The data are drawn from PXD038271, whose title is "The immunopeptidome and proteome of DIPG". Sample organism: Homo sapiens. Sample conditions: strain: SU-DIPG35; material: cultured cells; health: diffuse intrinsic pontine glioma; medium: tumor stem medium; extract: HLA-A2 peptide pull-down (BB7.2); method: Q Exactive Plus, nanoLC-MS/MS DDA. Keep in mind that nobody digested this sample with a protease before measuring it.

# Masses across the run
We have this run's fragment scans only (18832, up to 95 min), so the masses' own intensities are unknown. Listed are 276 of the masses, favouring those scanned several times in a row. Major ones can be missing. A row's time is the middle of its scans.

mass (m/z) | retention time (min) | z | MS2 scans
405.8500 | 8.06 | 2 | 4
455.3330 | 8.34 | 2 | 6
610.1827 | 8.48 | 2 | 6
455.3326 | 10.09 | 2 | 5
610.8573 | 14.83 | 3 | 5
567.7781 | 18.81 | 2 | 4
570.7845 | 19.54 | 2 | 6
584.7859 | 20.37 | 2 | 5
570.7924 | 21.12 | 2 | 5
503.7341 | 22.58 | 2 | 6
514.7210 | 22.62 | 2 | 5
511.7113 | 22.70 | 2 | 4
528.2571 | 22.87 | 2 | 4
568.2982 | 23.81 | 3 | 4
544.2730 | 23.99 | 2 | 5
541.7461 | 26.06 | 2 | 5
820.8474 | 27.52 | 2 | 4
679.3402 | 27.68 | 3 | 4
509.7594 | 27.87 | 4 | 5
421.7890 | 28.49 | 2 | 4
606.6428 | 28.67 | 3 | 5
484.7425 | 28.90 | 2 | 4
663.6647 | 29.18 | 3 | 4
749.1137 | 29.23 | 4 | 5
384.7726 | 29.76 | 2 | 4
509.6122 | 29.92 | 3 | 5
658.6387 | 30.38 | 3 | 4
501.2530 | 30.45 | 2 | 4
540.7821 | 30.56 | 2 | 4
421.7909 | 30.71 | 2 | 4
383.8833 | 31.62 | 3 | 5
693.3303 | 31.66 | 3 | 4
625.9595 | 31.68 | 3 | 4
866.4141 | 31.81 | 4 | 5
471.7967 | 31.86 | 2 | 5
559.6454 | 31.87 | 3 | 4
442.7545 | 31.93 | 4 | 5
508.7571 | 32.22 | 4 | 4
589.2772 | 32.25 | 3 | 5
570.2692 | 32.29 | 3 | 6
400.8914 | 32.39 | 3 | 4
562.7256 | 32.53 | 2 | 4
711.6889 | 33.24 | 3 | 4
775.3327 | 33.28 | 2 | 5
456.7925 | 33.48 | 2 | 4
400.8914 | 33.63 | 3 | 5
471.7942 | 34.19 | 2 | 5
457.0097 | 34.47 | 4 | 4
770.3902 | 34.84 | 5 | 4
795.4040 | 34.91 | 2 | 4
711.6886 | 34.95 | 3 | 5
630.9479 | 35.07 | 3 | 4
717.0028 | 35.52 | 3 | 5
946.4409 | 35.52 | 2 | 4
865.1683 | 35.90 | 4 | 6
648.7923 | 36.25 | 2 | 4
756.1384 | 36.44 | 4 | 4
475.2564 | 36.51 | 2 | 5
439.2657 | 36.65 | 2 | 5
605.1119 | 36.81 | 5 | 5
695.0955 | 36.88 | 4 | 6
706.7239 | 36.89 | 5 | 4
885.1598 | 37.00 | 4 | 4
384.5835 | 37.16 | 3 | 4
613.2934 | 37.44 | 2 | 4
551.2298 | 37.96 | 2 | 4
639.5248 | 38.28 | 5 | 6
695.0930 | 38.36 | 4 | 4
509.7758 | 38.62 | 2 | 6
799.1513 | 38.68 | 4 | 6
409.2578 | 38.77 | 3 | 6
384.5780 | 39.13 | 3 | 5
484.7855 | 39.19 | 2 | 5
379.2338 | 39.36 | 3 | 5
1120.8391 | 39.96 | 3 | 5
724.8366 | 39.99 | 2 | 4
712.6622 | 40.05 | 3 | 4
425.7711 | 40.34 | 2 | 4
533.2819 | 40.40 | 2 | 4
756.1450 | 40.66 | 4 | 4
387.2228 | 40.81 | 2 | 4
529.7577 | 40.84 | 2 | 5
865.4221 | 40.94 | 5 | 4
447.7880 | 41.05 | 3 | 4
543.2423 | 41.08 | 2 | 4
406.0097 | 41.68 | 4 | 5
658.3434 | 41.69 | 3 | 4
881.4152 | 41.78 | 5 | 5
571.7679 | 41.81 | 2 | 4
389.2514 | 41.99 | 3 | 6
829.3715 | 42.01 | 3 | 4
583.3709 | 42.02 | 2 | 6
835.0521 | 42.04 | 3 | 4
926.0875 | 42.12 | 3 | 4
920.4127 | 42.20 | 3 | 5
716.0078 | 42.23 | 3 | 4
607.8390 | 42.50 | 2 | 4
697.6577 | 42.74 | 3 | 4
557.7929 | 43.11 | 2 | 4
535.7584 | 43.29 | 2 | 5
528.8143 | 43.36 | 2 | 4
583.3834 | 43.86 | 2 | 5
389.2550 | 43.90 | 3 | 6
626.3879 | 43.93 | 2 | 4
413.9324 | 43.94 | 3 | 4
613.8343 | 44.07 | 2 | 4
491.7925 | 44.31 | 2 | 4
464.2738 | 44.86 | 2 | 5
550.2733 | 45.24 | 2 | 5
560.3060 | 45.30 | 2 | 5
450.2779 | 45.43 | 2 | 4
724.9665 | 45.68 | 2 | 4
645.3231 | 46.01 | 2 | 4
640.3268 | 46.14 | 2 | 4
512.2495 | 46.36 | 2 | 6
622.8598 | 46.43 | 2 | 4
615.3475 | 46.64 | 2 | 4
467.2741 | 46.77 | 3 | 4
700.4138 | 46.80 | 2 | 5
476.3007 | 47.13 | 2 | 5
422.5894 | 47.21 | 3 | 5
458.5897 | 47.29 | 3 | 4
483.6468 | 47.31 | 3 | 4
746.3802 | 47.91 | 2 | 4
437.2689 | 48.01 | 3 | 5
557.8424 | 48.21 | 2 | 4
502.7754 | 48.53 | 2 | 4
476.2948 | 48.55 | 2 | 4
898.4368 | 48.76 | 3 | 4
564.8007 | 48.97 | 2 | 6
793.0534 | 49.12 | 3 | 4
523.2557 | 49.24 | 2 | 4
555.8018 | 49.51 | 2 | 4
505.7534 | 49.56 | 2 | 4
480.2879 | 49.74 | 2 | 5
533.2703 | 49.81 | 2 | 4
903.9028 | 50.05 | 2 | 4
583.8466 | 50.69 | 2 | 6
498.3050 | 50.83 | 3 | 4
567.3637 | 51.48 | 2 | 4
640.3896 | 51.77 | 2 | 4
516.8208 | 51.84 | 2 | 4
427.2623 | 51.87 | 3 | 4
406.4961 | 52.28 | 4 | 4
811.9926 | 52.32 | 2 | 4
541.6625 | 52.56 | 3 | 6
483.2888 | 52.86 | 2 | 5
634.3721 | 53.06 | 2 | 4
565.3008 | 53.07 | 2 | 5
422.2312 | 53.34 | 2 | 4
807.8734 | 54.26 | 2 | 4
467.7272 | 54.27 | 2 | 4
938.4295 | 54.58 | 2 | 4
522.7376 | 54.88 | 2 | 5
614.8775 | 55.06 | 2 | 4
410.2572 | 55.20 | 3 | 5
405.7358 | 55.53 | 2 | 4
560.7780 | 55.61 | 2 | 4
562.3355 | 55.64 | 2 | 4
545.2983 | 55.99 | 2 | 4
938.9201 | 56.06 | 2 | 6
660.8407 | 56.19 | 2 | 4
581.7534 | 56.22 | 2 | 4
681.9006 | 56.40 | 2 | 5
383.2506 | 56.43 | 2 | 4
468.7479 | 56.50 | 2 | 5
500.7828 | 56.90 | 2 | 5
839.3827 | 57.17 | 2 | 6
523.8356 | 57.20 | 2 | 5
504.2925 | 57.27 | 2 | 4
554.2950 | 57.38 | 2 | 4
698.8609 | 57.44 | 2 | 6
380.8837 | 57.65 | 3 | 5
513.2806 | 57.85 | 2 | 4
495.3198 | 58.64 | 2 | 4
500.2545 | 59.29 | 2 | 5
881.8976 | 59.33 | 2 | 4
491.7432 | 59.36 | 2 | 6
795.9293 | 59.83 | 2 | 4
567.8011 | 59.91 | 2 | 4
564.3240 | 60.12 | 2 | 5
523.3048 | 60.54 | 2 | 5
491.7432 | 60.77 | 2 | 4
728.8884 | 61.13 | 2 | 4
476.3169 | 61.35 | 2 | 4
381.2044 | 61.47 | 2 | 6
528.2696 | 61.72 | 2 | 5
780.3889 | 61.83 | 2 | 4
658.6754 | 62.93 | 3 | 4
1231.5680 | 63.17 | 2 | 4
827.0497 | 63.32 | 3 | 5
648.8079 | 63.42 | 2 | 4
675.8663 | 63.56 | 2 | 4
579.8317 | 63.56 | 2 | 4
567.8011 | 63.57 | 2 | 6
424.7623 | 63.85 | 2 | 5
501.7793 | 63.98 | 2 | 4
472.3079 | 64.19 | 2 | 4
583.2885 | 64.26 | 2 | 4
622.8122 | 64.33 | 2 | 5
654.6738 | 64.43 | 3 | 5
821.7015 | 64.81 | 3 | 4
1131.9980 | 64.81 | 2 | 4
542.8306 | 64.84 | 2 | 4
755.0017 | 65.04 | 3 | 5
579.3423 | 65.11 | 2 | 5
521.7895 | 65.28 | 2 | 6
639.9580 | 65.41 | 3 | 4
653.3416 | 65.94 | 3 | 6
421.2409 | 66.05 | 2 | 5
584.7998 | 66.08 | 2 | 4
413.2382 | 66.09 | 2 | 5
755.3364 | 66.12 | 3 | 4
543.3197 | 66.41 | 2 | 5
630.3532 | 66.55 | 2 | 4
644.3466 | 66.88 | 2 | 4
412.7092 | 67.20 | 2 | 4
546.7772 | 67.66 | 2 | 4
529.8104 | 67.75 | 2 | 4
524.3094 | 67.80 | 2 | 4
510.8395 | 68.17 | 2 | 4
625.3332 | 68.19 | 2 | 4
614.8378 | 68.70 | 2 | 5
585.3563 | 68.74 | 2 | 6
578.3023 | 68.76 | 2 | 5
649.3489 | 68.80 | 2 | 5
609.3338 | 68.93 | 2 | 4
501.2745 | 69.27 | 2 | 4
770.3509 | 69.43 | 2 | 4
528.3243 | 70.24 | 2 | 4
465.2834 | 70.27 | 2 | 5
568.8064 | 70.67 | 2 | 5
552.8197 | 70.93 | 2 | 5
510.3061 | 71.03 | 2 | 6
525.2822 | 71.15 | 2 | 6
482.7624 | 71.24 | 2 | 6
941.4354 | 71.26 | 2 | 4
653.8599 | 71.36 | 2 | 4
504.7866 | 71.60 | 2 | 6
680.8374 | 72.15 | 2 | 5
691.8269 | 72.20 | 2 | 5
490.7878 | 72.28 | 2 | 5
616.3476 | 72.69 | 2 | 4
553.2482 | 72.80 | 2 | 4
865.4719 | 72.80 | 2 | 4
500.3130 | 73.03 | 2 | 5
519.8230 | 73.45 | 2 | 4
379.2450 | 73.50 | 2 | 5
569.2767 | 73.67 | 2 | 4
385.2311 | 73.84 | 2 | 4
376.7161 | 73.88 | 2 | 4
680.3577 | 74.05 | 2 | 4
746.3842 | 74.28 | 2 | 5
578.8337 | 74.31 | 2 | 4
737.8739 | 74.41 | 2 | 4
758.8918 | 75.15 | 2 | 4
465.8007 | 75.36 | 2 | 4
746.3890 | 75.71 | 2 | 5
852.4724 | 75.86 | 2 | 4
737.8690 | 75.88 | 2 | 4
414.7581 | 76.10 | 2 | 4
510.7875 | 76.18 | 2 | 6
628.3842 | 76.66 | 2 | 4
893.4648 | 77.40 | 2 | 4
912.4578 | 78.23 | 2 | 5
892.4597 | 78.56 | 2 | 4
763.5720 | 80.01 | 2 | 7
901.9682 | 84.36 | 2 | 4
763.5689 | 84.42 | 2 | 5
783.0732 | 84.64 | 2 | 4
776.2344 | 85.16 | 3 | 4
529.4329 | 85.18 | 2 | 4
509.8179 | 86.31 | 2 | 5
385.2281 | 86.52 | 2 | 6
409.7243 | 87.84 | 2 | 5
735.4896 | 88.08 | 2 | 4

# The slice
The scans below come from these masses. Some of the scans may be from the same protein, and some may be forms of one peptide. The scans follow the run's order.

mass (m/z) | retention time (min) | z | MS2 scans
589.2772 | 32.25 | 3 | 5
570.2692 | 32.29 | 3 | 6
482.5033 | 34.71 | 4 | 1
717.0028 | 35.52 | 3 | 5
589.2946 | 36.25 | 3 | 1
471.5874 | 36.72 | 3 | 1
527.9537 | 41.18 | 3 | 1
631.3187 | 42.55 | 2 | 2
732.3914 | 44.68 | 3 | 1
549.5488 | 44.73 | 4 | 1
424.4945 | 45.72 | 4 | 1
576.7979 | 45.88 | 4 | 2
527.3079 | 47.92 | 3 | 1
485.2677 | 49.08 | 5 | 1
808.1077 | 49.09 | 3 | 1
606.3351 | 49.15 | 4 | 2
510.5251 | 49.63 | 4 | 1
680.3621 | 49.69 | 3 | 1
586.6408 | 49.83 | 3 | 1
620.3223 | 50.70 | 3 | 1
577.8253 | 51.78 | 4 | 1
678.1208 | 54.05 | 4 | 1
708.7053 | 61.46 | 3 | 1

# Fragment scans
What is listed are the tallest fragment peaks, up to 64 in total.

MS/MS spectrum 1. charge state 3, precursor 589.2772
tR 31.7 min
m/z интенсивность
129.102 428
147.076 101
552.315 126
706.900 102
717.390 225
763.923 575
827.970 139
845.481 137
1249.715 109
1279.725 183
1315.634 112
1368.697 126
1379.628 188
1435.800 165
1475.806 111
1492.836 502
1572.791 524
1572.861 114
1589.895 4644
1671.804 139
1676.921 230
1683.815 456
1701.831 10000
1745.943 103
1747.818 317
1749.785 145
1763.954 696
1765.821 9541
Marked peaks: {"1379.628": "y12", "1315.634": "y12-CH4SO", "1572.791": "y14-CH4SO", "1765.821": "parent"}
Ranking:
  (+42.01)-STRSVSSSSYRRM(+15.99)FG | low

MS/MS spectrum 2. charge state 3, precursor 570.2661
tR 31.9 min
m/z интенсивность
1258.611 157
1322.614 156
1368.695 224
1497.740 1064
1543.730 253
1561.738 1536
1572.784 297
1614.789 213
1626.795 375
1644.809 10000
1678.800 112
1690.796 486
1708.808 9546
Marked peaks: {"1322.614": "y11", "1543.730": "b13", "1258.611": "y11-CH4SO", "1561.738": "y13-H2O", "1708.808": "parent"}
Ranking:
  (+42.01)-STRSVSSSSYRRM(+15.99)F | low

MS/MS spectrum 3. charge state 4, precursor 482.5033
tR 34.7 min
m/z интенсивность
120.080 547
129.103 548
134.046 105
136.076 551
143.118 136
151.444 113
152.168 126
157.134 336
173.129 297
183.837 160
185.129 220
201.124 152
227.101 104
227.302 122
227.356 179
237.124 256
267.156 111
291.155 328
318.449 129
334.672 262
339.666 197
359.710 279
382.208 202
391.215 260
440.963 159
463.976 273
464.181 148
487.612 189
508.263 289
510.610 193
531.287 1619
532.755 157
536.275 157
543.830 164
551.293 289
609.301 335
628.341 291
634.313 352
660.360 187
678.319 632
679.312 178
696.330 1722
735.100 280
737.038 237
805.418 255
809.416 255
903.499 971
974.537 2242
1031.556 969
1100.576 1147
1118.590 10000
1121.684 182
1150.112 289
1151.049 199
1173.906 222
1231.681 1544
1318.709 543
Marked peaks: {"634.313": "y6", "903.499": "y8 +LR", "974.537": "y9 +A", "531.287": "y10^2 +S", "1118.590": "y11 +G", "1231.681": "y12 +L", "1318.709": "y13 +S", "609.301": "b5", "696.330": "b6 +S", "809.416": "b7 +L", "1100.576": "y11-H2O", "678.319": "b6-H2O", "679.312": "b6-NH3", "339.666": "b6-H2O^2", "157.134": "AL-CO internal", "173.129": "SL-CO internal", "185.129": "AL internal", "201.124": "SL internal", "136.076": "immonium Y"}
Ranking:
  STRTYSLGSALRPSTSRS | high

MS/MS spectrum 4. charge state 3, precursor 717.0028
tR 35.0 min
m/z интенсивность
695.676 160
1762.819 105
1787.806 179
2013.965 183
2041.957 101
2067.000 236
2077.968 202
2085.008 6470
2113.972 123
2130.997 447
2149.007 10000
Marked peaks: {"1762.819": "y17", "1787.806": "b16-NH3", "2041.957": "b19-H2O", "695.676": "parent-CH4SO^3", "2149.007": "parent"}
Ranking:
  (+42.01)-STRSVSSSSYRRM(+15.99)FGGPGTA | low

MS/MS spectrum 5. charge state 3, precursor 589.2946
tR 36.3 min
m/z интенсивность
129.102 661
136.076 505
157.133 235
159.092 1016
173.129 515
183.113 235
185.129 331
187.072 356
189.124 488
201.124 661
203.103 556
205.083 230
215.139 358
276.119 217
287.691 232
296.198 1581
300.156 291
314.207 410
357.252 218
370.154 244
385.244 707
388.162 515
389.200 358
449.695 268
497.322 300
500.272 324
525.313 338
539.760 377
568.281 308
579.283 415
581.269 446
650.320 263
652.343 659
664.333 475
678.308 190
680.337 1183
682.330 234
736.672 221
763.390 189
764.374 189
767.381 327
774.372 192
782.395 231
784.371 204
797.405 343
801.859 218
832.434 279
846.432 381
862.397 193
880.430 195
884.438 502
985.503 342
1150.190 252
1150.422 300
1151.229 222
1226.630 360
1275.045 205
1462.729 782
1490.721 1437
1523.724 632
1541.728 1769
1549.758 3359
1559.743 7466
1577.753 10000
Marked peaks: {"189.124": "y2 +LG", "797.405": "y7", "884.438": "y8 +S", "985.503": "y9 +T", "581.269": "b5", "680.337": "b6 +V", "664.333": "b12^2", "1490.721": "b13 +Y", "1577.753": "b14 +S", "1559.743": "b14-H2O", "652.343": "a6", "1462.729": "a13", "1549.758": "a14", "173.129": "VT-CO internal", "183.113": "VT-H2O internal", "201.124": "VT internal", "203.103": "TT internal", "389.200": "VTTS internal", "136.076": "immonium Y"}
Ranking:
  SSRSYVTTSTRTYSLG | very high

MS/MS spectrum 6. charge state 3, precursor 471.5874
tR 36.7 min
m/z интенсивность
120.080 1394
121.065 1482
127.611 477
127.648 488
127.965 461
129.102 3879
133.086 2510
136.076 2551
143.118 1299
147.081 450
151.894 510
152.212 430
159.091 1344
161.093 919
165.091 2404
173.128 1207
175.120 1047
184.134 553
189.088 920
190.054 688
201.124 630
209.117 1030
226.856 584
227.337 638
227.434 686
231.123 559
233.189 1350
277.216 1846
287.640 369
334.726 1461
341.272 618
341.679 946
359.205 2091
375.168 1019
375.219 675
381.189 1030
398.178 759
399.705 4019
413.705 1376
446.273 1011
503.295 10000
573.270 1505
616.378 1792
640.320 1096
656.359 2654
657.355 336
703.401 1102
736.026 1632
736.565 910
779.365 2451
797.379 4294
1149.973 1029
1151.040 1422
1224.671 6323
Marked peaks: {"175.120": "y1 +R", "446.273": "y4 +SAL", "503.295": "y5 +G", "616.378": "y6 +L", "1224.671": "y11", "656.359": "y12^2 +S", "189.088": "b2 +TS", "797.379": "b7", "779.365": "b7-H2O", "161.093": "a2", "173.128": "SL-CO internal", "201.124": "SL internal", "359.205": "TRT internal", "136.076": "immonium Y"}
Ranking:
  TSTRTYSLGSALR | very high

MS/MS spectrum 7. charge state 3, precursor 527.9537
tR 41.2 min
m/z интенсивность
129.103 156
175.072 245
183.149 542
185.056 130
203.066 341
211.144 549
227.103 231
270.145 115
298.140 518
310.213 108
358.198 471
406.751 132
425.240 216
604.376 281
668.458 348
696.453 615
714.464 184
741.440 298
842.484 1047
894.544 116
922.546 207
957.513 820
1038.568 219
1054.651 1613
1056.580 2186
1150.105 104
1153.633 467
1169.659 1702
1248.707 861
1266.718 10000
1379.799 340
Marked peaks: {"604.376": "y5", "741.440": "y6 +H", "842.484": "y7 +T", "957.513": "y8 +D", "1056.580": "y9 +V", "1169.659": "y10 +L", "1266.718": "y11 +P", "1379.799": "y12 +L", "203.066": "b2 +DS", "1038.568": "y9-H2O", "1248.707": "y11-H2O", "185.056": "b2-H2O", "298.140": "b3-H2O", "175.072": "a2", "183.149": "LP-CO internal", "211.144": "LP internal", "310.213": "PLV internal", "425.240": "PLVD internal"}
Ranking:
  DSLPLVDTHSKRTL | very high

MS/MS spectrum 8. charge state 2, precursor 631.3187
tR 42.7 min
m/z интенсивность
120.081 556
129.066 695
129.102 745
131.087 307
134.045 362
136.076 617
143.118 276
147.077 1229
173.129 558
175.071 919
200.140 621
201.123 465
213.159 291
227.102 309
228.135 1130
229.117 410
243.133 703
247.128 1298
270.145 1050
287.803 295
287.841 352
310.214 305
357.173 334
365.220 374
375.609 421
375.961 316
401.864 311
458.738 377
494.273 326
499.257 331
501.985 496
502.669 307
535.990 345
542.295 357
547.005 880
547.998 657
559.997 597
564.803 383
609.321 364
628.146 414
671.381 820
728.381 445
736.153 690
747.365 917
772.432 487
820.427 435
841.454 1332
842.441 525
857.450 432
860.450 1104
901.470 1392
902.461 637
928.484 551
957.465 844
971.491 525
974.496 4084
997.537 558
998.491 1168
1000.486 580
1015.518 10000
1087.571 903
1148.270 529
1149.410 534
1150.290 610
Marked peaks: {"134.045": "y1 +D", "247.128": "y2 +L", "747.365": "y6", "860.450": "y7 +L", "974.496": "y8 +N", "1087.571": "y9 +L", "175.071": "b2 +SS", "671.381": "b6", "901.470": "b8 +ET", "1015.518": "b9 +N", "564.803": "b10^2 +L", "229.117": "y2-H2O", "842.441": "y7-H2O", "957.465": "y8-NH3", "270.145": "b3-H2O", "998.491": "b9-NH3", "499.257": "b9-H2O^2", "147.077": "a2", "173.129": "SL-CO internal", "200.140": "LN-CO internal", "201.123": "SL internal", "228.135": "LN internal"}
Ranking:
  SSLNLRETNLD | very high

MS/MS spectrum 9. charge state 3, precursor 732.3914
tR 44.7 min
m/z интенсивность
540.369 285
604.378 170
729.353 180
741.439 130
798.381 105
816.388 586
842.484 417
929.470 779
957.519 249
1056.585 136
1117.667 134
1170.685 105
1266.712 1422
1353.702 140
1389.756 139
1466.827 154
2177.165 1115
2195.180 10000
Compared with scan 7, the neutral mass is about 613.31 Da heavier. Recurring here: scan 7's y5, y6, y7, y8, y9 and y11. Moved by the same mass: scan 7's b2 to 816.388 (b7 here).
Marked peaks: {"604.378": "y5", "741.439": "y6 +H", "842.484": "y7 +T", "957.519": "y8 +D", "1056.585": "y9 +V", "1266.712": "y11 +PL", "1466.827": "y13 +SL", "729.353": "b6", "816.388": "b7 +S", "929.470": "b8 +L", "1353.702": "b12", "798.381": "b7-H2O", "2195.180": "parent"}
Ranking:
  RETNLDSLPLVDTHSKRTL | high

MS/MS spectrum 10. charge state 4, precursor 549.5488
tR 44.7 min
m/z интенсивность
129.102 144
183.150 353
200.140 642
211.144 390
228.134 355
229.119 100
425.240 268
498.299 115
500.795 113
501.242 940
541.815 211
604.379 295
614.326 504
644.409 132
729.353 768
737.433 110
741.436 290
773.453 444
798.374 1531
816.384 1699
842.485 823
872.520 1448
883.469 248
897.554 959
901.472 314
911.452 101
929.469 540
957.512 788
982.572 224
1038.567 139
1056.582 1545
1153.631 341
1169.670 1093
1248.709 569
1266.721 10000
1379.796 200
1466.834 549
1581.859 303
Same neutral mass as scan 9, in a different charge state and at about the same time. Shared peaks include that scan's b8, y5, y6, y7, y8, y9, y11 and y13.
Marked peaks: {"604.379": "y5", "741.436": "y6 +H", "842.485": "y7 +T", "957.512": "y8 +D", "1056.582": "y9 +V", "1169.670": "y10 +L", "1266.721": "y11 +P", "1379.796": "y12 +L", "1466.834": "y13 +S", "1581.859": "y14 +D", "501.242": "b4", "614.326": "b5 +L", "729.353": "b6 +D", "816.384": "b7 +S", "929.469": "b8 +L", "1038.567": "y9-H2O", "1248.709": "y11-H2O", "798.374": "b7-H2O", "911.452": "b8-H2O", "901.472": "a8", "183.150": "LP-CO internal", "200.140": "NL-CO internal", "211.144": "LP internal", "228.134": "NL internal", "229.119": "LD internal", "425.240": "PLVD internal"}
Ranking:
  RETNLDSLPLVDTHSKRTL | very high

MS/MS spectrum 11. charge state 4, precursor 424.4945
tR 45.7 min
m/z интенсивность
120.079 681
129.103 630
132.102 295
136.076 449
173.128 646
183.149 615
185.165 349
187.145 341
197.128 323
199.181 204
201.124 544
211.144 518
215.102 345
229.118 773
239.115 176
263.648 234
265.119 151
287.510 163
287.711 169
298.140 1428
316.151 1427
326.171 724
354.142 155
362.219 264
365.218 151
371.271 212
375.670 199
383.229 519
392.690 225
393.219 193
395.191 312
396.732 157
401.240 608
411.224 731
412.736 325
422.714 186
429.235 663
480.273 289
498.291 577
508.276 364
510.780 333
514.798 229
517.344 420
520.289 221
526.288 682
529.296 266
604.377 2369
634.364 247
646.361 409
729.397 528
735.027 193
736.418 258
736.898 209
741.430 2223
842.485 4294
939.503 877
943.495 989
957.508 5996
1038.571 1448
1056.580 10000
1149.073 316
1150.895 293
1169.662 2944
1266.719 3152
Compared with scan 7, the neutral mass is about 113.11 Da heavier. Recurring here: that scan's y5, y6, y7, y8, y9, y10 and y11.
Marked peaks: {"132.102": "y1 +L", "517.344": "y4 +KRT", "604.377": "y5 +S", "741.430": "y6 +H", "842.485": "y7 +T", "957.508": "y8 +D", "1056.580": "y9 +V", "1169.662": "y10 +L", "1266.719": "y11 +P", "229.118": "b2 +LD", "316.151": "b3 +S", "429.235": "b4 +L", "526.288": "b5 +P", "362.219": "y6-H2O^2", "412.736": "y7-H2O^2", "939.503": "y8-H2O", "1038.571": "y9-H2O", "298.140": "b3-H2O", "411.224": "b4-H2O", "508.276": "b5-H2O", "201.124": "a2", "401.240": "a4", "498.291": "a5", "183.149": "LP-CO internal", "211.144": "LP internal", "215.102": "VD internal", "239.115": "TH internal", "354.142": "DTH internal"}
Ranking:
  LDSLPLVDTHSKRTL | very high

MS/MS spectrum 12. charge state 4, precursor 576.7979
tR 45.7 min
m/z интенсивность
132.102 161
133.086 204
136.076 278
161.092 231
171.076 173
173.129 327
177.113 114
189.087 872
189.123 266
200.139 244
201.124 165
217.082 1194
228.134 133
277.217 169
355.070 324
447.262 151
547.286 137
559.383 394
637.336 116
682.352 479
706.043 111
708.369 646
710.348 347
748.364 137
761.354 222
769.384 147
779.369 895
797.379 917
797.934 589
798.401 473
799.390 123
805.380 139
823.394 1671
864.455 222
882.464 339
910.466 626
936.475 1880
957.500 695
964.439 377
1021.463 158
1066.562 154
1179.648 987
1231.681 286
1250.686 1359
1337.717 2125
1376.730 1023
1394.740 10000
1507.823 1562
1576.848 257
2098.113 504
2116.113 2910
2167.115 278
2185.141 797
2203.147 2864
Compared with scan 6, the neutral mass is about 891.42 Da heavier. Recurring here: scan 6's b2 and b7. Shifted by that mass: scan 6's y1 to 1066.562 (y9 here), y4 to 1337.717 (y12 here), y6 to 1507.823 (y14 here), y11 to 2116.113 (y19 here).
Marked peaks: {"1066.562": "y9", "1179.648": "y10 +L", "1250.686": "y11 +A", "1337.717": "y12 +S", "1507.823": "y14 +LG", "797.934": "y15^2 +S", "2116.113": "y19", "706.043": "y19^3", "2203.147": "y20 +S", "189.087": "b2 +TS", "547.286": "b5 +TRT", "710.348": "b6 +Y", "797.379": "b7 +S", "910.466": "b8 +L", "1394.740": "b13", "1576.848": "y15-H2O", "2098.113": "y19-H2O", "2185.141": "y20-H2O", "171.076": "b2-H2O", "779.369": "b7-H2O", "1376.730": "b13-H2O", "161.092": "a2", "682.352": "a6", "769.384": "a7", "882.464": "a8", "173.129": "SL-CO internal", "201.124": "SL internal", "136.076": "immonium Y"}
Ranking:
  TSTRTYSLGSALRPSTSRSLY | very high
Likely interfering peptide: SEIDARYEGL (2+, m/z 576.78): y1 132.102, y2 189.123, b2 217.082, y6 708.369, y7 823.394, y8 936.475, b8 964.439, b9 1021.463

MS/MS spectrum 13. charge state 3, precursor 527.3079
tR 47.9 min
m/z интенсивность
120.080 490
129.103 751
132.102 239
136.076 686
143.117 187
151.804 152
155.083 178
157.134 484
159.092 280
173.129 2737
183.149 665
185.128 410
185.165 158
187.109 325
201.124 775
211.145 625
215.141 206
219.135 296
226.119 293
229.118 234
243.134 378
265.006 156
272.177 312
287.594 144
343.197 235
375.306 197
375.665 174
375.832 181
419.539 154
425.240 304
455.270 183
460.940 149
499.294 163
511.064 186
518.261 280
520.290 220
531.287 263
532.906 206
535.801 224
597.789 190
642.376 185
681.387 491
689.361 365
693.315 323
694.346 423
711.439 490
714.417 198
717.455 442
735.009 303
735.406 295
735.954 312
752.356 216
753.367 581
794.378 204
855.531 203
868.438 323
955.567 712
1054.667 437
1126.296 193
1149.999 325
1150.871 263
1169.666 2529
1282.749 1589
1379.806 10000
Marked peaks: {"132.102": "y1 +L", "717.455": "y6", "955.567": "y8 +TH", "535.801": "y9^2 +D", "1169.666": "y10 +V", "1282.749": "y11 +L", "1379.806": "y12 +P", "201.124": "b2 +SL", "531.287": "b10-NH3^2", "173.129": "a2", "183.149": "LP-CO internal", "211.145": "LP internal", "215.141": "TL internal", "425.240": "PLVD internal"}
Ranking:
  SLPLVDTHSKRTLL | very high

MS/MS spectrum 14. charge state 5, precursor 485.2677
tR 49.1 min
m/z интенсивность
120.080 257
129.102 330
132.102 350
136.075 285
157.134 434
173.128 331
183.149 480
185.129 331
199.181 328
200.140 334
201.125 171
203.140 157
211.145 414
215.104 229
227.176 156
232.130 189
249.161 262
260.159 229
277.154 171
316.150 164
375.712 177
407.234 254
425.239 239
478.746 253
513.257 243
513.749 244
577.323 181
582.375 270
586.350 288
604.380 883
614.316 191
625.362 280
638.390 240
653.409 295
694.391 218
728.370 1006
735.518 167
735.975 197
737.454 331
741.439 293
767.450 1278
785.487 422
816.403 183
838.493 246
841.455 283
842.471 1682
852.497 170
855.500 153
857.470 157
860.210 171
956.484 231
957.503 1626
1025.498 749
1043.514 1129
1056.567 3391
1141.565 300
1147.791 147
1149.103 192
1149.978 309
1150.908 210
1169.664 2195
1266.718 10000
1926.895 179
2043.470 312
Against scan 10, this peptide measures about 227.14 Da heavier. The peaks in common include that scan's y5, y6, y8, y9, y10 and y11. Shifted by that mass: scan 10's b4 to 728.370 (b6 here), b5 to 841.455 (b7 here), b6 to 956.484 (b8 here), b7 to 1043.514 (b9 here).
Marked peaks: {"132.102": "y1 +L", "604.380": "y5", "741.439": "y6 +H", "957.503": "y8 +DT", "1056.567": "y9 +V", "1169.664": "y10 +L", "1266.718": "y11 +P", "728.370": "b6", "841.455": "b7 +L", "956.484": "b8 +D", "478.746": "b8^2", "1043.514": "b9 +S", "1025.498": "b9-H2O", "513.257": "b9-H2O^2", "513.749": "b9-NH3^2", "200.140": "a2", "173.128": "SL-CO internal", "183.149": "LP-CO internal", "201.125": "SL internal", "211.145": "LP internal", "215.104": "VD internal", "316.150": "LDS internal", "425.239": "PLVD internal"}
Ranking:
  NLRETNLDSLPLVDTHSKRTL | very high

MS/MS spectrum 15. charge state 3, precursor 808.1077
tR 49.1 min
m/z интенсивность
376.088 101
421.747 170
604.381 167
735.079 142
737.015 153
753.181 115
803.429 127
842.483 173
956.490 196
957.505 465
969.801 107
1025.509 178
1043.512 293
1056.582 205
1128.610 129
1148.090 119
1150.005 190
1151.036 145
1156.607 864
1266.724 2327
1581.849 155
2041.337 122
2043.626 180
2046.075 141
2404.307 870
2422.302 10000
Same neutral mass as scan 14, in a different charge state and at about the same time. Shared peaks include that scan's b8, b9, y5, y8, y9 and y11.
Marked peaks: {"604.381": "y5", "842.483": "y7 +TH", "421.747": "y7^2", "957.505": "y8 +D", "1056.582": "y9 +V", "1266.724": "y11 +PL", "1581.849": "y14 +DSL", "956.490": "b8", "1043.512": "b9 +S", "1156.607": "b10 +L", "1025.509": "b9-H2O", "1128.610": "a10", "2422.302": "parent"}
Ranking:
  NLRETNLDSLPLVDTHSKRTL | high

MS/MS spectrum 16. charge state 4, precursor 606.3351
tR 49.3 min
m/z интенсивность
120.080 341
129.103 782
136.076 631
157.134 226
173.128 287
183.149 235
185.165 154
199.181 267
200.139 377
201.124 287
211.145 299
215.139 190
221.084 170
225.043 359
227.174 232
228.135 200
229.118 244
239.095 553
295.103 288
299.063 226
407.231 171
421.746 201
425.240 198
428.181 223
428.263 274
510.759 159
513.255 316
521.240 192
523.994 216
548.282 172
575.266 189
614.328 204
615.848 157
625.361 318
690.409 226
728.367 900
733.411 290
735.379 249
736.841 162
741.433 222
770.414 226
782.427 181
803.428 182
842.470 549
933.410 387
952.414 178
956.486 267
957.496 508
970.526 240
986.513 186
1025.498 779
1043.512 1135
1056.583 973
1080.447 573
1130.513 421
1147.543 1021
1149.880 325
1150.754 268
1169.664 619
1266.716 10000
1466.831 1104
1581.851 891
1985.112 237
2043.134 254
Same neutral mass as scan 14, in a different charge state and at about the same time. Recurring here: that scan's b6, b8, b9, y6, y8, y9, y10 and y11.
Marked peaks: {"741.433": "y6", "842.470": "y7 +T", "421.746": "y7^2", "957.496": "y8 +D", "1056.583": "y9 +V", "1169.664": "y10 +L", "1266.716": "y11 +P", "690.409": "y12^2 +L", "1466.831": "y13 +S", "1581.851": "y14 +D", "228.135": "b2 +NL", "614.328": "b5 +RET", "728.367": "b6 +N", "956.486": "b8 +LD", "1043.512": "b9 +S", "733.411": "b13^2", "215.139": "y2-H2O", "625.361": "y11-NH3^2", "782.427": "y14-H2O^2", "1025.498": "b9-H2O", "513.255": "b9-H2O^2", "200.139": "a2", "173.128": "SL-CO internal", "183.149": "LP-CO internal", "201.124": "SL internal", "211.145": "LP internal", "229.118": "LD internal", "425.240": "PLVD internal"}
Ranking:
  NLRETNLDSLPLVDTHSKRTL | very high

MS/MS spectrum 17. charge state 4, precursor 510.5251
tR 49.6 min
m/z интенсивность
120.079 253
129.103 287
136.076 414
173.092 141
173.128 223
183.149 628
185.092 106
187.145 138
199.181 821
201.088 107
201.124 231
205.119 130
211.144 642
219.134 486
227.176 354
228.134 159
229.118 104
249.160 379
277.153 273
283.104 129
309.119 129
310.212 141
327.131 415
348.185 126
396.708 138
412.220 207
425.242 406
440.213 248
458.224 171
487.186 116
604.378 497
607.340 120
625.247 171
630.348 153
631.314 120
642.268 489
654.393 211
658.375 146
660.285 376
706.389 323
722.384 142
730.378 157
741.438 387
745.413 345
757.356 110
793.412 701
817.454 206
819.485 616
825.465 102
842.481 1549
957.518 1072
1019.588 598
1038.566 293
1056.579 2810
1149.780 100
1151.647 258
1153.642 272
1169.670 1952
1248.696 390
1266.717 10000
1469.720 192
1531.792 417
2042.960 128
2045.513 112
Against scan 9, the neutral mass is about 156.08 Da lighter. The peaks in common include that scan's y5, y6, y7, y8, y9 and y11.
Marked peaks: {"604.378": "y5", "741.438": "y6 +H", "842.481": "y7 +T", "957.518": "y8 +D", "1056.579": "y9 +V", "1169.670": "y10 +L", "1266.717": "y11 +P", "458.224": "b4", "660.285": "b6 +DS", "825.465": "y7-NH3", "1038.566": "y9-H2O", "1151.647": "y10-H2O", "1248.696": "y11-H2O", "327.131": "b3-H2O", "440.213": "b4-H2O", "642.268": "b6-H2O", "173.128": "SL-CO internal", "183.149": "LP-CO internal", "201.124": "SL internal", "211.144": "LP internal", "228.134": "NL internal", "229.118": "LD internal", "310.212": "PLV internal", "425.242": "PLVD internal"}
Ranking:
  ETNLDSLPLVDTHSKRTL | very high

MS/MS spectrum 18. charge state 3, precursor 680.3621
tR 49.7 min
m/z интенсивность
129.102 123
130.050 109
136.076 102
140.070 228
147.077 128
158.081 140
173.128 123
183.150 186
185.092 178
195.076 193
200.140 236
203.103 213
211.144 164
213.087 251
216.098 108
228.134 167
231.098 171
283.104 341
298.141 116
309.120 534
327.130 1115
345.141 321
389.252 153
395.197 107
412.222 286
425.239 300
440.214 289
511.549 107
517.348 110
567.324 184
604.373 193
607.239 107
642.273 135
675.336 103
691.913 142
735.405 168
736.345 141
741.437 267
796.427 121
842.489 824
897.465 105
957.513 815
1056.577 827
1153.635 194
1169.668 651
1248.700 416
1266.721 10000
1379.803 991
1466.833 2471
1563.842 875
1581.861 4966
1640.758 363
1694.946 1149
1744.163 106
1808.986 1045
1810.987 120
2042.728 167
Same neutral mass as scan 17, at another charge and at about the same time. Shared peaks include that scan's y5, y6, y7, y8, y9, y10 and y11.
Marked peaks: {"389.252": "y3 +RTL", "517.348": "y4 +K", "604.373": "y5 +S", "741.437": "y6 +H", "842.489": "y7 +T", "957.513": "y8 +D", "1056.577": "y9 +V", "1169.668": "y10 +L", "1266.721": "y11 +P", "1379.803": "y12 +L", "1466.833": "y13 +S", "1581.861": "y14 +D", "1694.946": "y15 +L", "1808.986": "y16 +N", "231.098": "b2 +ET", "345.141": "b3 +N", "1248.700": "y11-H2O", "1563.842": "y14-H2O", "213.087": "b2-H2O", "327.130": "b3-H2O", "440.214": "b4-H2O", "642.273": "b6-H2O", "203.103": "a2", "183.150": "LP-CO internal", "200.140": "NL-CO internal", "211.144": "LP internal", "216.098": "TN internal", "228.134": "NL internal", "425.239": "PLVD internal"}
Ranking:
  ETNLDSLPLVDTHSKRTL | very high

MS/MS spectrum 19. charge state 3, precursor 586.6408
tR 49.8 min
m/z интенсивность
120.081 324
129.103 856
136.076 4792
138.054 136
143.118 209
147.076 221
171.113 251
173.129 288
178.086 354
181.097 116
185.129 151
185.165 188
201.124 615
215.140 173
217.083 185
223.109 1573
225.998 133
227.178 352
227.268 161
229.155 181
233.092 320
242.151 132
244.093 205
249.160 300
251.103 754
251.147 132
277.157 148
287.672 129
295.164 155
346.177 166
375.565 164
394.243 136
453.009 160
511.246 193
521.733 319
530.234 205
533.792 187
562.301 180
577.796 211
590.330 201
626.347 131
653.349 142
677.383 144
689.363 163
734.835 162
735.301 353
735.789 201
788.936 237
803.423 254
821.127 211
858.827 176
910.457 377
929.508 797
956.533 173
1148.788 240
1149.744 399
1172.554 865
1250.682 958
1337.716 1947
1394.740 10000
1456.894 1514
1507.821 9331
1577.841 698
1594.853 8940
Against scan 12, this peptide measures about 546.26 Da lighter. Shared peaks include scan 12's y11, y12 and y14.
Marked peaks: {"295.164": "y2 +LY", "910.457": "y8", "533.792": "y9^2 +R", "590.330": "y10^2 +L", "1250.682": "y11 +A", "1337.716": "y12 +S", "1394.740": "y13 +G", "1507.821": "y14 +L", "1594.853": "y15 +S", "251.103": "b2 +YS", "788.936": "b15^2", "277.157": "y2-H2O", "689.363": "y13-NH3^2", "1577.841": "y15-NH3", "233.092": "b2-H2O", "346.177": "b3-H2O", "223.109": "a2", "143.118": "LG-CO internal", "171.113": "LG internal", "173.129": "SL-CO internal", "185.129": "AL internal", "201.124": "SL internal", "136.076": "immonium Y"}
Ranking:
  YSLGSALRPSTSRSLY | very high

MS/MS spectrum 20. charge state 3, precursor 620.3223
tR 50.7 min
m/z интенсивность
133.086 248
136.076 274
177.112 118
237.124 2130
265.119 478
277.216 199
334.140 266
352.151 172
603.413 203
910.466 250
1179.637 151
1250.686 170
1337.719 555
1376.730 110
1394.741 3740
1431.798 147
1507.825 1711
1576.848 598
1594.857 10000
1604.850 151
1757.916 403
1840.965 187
Against scan 19, the neutral mass is about 101.04 Da heavier. Shared peaks include scan 19's y8, y11, y12, y13, y14 and y15. Shifted by that mass: scan 19's b2 to 352.151 (b3 here).
Marked peaks: {"910.466": "y8", "1250.686": "y11 +ALR", "1337.719": "y12 +S", "1394.741": "y13 +G", "1507.825": "y14 +L", "1594.857": "y15 +S", "1757.916": "y16 +Y", "265.119": "b2 +TY", "352.151": "b3 +S", "1376.730": "y13-H2O", "1576.848": "y15-H2O", "334.140": "b3-H2O", "237.124": "a2", "136.076": "immonium Y"}
Ranking:
  TYSLGSALRPSTSRSLY | very high

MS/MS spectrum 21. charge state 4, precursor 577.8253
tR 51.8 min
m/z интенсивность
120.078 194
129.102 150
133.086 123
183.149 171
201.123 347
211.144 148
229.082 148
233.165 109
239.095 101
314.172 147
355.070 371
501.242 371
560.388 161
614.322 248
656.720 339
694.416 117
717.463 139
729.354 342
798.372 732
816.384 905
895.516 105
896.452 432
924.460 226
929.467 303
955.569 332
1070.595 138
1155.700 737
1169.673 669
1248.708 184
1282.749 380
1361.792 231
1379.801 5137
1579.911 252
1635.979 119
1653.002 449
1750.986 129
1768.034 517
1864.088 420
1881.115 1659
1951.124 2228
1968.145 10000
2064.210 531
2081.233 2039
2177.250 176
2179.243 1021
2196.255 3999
Relative to scan 10, the neutral mass is about 113.11 Da heavier. The peaks in common include scan 10's b4, b5, b6, b7 and b8. Shifted by that mass: scan 10's y7 to 955.569 (y8 here), y8 to 1070.595 (y9 here), y9 to 1169.673 (y10 here), y10 to 1282.749 (y11 here), y11 to 1379.801 (y12 here).
Marked peaks: {"717.463": "y6", "955.569": "y8 +TH", "1070.595": "y9 +D", "1169.673": "y10 +V", "1282.749": "y11 +L", "1379.801": "y12 +P", "1579.911": "y14 +SL", "501.242": "b4", "614.322": "b5 +L", "729.354": "b6 +D", "816.384": "b7 +S", "929.467": "b8 +L", "1361.792": "y12-H2O", "895.516": "y16-H2O^2", "798.372": "b7-H2O"}
Ranking:
  RETNLDSLPLVDTHSKRTLL | very high

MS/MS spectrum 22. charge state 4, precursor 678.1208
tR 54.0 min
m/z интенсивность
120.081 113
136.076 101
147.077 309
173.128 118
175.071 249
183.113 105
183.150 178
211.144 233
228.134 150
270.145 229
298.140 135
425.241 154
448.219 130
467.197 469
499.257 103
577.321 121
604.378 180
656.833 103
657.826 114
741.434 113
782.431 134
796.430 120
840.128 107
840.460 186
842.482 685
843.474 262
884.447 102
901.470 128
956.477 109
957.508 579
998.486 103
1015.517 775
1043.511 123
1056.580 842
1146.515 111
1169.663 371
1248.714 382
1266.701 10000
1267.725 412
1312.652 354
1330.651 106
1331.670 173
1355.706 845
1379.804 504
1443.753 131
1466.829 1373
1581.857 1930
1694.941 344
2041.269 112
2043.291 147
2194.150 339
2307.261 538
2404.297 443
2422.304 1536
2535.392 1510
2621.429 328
Compared with scan 16, this peptide measures about 287.14 Da heavier. The peaks in common include that scan's y6, y7, y8, y9, y10, y13 and y14. Shifted by that mass: that scan's b5 to 901.470 (b8 here), b6 to 1015.517 (b9 here), b9 to 1330.651 (b12 here).
Marked peaks: {"604.378": "y5", "741.434": "y6 +H", "842.482": "y7 +T", "957.508": "y8 +D", "1056.580": "y9 +V", "1169.663": "y10 +L", "1379.804": "y12 +LP", "1466.829": "y13 +S", "1581.857": "y14 +D", "1694.941": "y15 +L", "2422.304": "y21", "2535.392": "y22 +L", "175.071": "b2 +SS", "901.470": "b8", "1015.517": "b9 +N", "1330.651": "b12 +LDS", "1443.753": "b13 +L", "1248.714": "y11-H2O", "2404.297": "y21-H2O", "270.145": "b3-H2O", "884.447": "b8-NH3", "998.486": "b9-NH3", "499.257": "b9-H2O^2", "1312.652": "b12-H2O", "656.833": "b12-H2O^2", "147.077": "a2", "183.150": "LP-CO internal", "211.144": "LP internal", "228.134": "LN internal", "425.241": "PLVD internal"}
Ranking:
  SSLNLRETNLDSLPLVDTHSKRTL | very high

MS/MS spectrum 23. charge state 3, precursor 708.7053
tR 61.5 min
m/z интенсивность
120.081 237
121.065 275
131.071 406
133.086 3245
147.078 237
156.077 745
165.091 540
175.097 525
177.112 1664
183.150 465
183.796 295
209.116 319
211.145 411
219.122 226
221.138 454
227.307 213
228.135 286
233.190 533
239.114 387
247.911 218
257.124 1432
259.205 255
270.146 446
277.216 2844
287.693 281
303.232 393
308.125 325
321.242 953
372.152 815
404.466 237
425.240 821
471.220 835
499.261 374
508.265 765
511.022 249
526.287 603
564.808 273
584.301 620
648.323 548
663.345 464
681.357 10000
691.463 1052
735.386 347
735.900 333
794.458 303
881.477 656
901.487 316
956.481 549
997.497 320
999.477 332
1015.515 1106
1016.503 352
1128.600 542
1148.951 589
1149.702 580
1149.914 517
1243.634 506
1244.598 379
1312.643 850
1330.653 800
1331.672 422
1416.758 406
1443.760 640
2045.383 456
Relative to scan 22, the neutral mass is about 585.36 Da lighter. Shared peaks include scan 22's b8, b9, b12 and b13. Moved by the same mass: scan 22's y6 to 156.077 (y1 here), y7 to 257.124 (y2 here), y8 to 372.152 (y3 here), y9 to 471.220 (y4 here), y10 to 584.301 (y5 here).
Marked peaks: {"156.077": "y1 +H", "257.124": "y2 +T", "372.152": "y3 +D", "471.220": "y4 +V", "584.301": "y5 +L", "681.357": "y6 +P", "881.477": "y8 +SL", "901.487": "b8", "1015.515": "b9 +N", "508.265": "b9^2", "1128.600": "b10 +L", "564.808": "b10^2", "1243.634": "b11 +D", "1330.653": "b12 +S", "1443.760": "b13 +L", "239.114": "y2-H2O", "663.345": "y6-H2O", "270.146": "b3-H2O", "997.497": "b9-H2O", "499.261": "b9-H2O^2", "1312.643": "b12-H2O", "147.078": "a2", "183.150": "LP-CO internal", "211.145": "LP internal", "228.135": "LN internal", "425.240": "PLVD internal", "526.287": "PLVDT internal"}
Ranking:
  SSLNLRETNLDSLPLVDTH | very high

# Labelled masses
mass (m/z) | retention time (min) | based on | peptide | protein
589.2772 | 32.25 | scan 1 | (+42.01)-STRSVSSSSYRRM(+15.99)FG (uncertain) | VIM, if the peptide is right
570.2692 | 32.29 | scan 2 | (+42.01)-STRSVSSSSYRRM(+15.99)F (uncertain) | VIM, if the peptide is right
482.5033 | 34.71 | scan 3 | STRTYSLGSALRPSTSRS | VIM
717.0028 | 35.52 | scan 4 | (+42.01)-STRSVSSSSYRRM(+15.99)FGGPGTA (uncertain) | VIM, if the peptide is right
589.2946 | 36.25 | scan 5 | SSRSYVTTSTRTYSLG | VIM
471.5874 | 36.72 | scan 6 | TSTRTYSLGSALR | VIM
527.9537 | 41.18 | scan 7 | DSLPLVDTHSKRTL | VIM
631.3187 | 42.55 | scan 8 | SSLNLRETNLD | VIM
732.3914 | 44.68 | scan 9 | RETNLDSLPLVDTHSKRTL | VIM
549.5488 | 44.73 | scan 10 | RETNLDSLPLVDTHSKRTL | VIM
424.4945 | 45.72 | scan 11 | LDSLPLVDTHSKRTL | VIM
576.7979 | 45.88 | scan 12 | TSTRTYSLGSALRPSTSRSLY | VIM
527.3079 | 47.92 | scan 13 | SLPLVDTHSKRTLL | VIM
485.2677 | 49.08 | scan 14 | NLRETNLDSLPLVDTHSKRTL | VIM
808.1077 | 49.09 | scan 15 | NLRETNLDSLPLVDTHSKRTL | VIM
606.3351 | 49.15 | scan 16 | NLRETNLDSLPLVDTHSKRTL | VIM
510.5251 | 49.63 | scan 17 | ETNLDSLPLVDTHSKRTL | VIM
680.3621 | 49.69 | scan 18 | ETNLDSLPLVDTHSKRTL | VIM
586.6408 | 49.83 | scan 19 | YSLGSALRPSTSRSLY | VIM
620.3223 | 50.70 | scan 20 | TYSLGSALRPSTSRSLY | VIM
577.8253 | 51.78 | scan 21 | RETNLDSLPLVDTHSKRTLL | VIM
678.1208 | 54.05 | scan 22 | SSLNLRETNLDSLPLVDTHSKRTL | VIM
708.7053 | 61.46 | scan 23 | SSLNLRETNLDSLPLVDTH | VIM

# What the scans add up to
- Scans 3, 5, 6, 7, 8, 9, 10, 11, 12, 13, 14, 15, 16, 17, 18, 19, 20, 21, 22 and 23: 16 peptides of Vimentin (VIM, P08670). These scans cover residues 26-53 and 419-443 of its 466 residues. Scans 1, 2 and 4 may belong here too.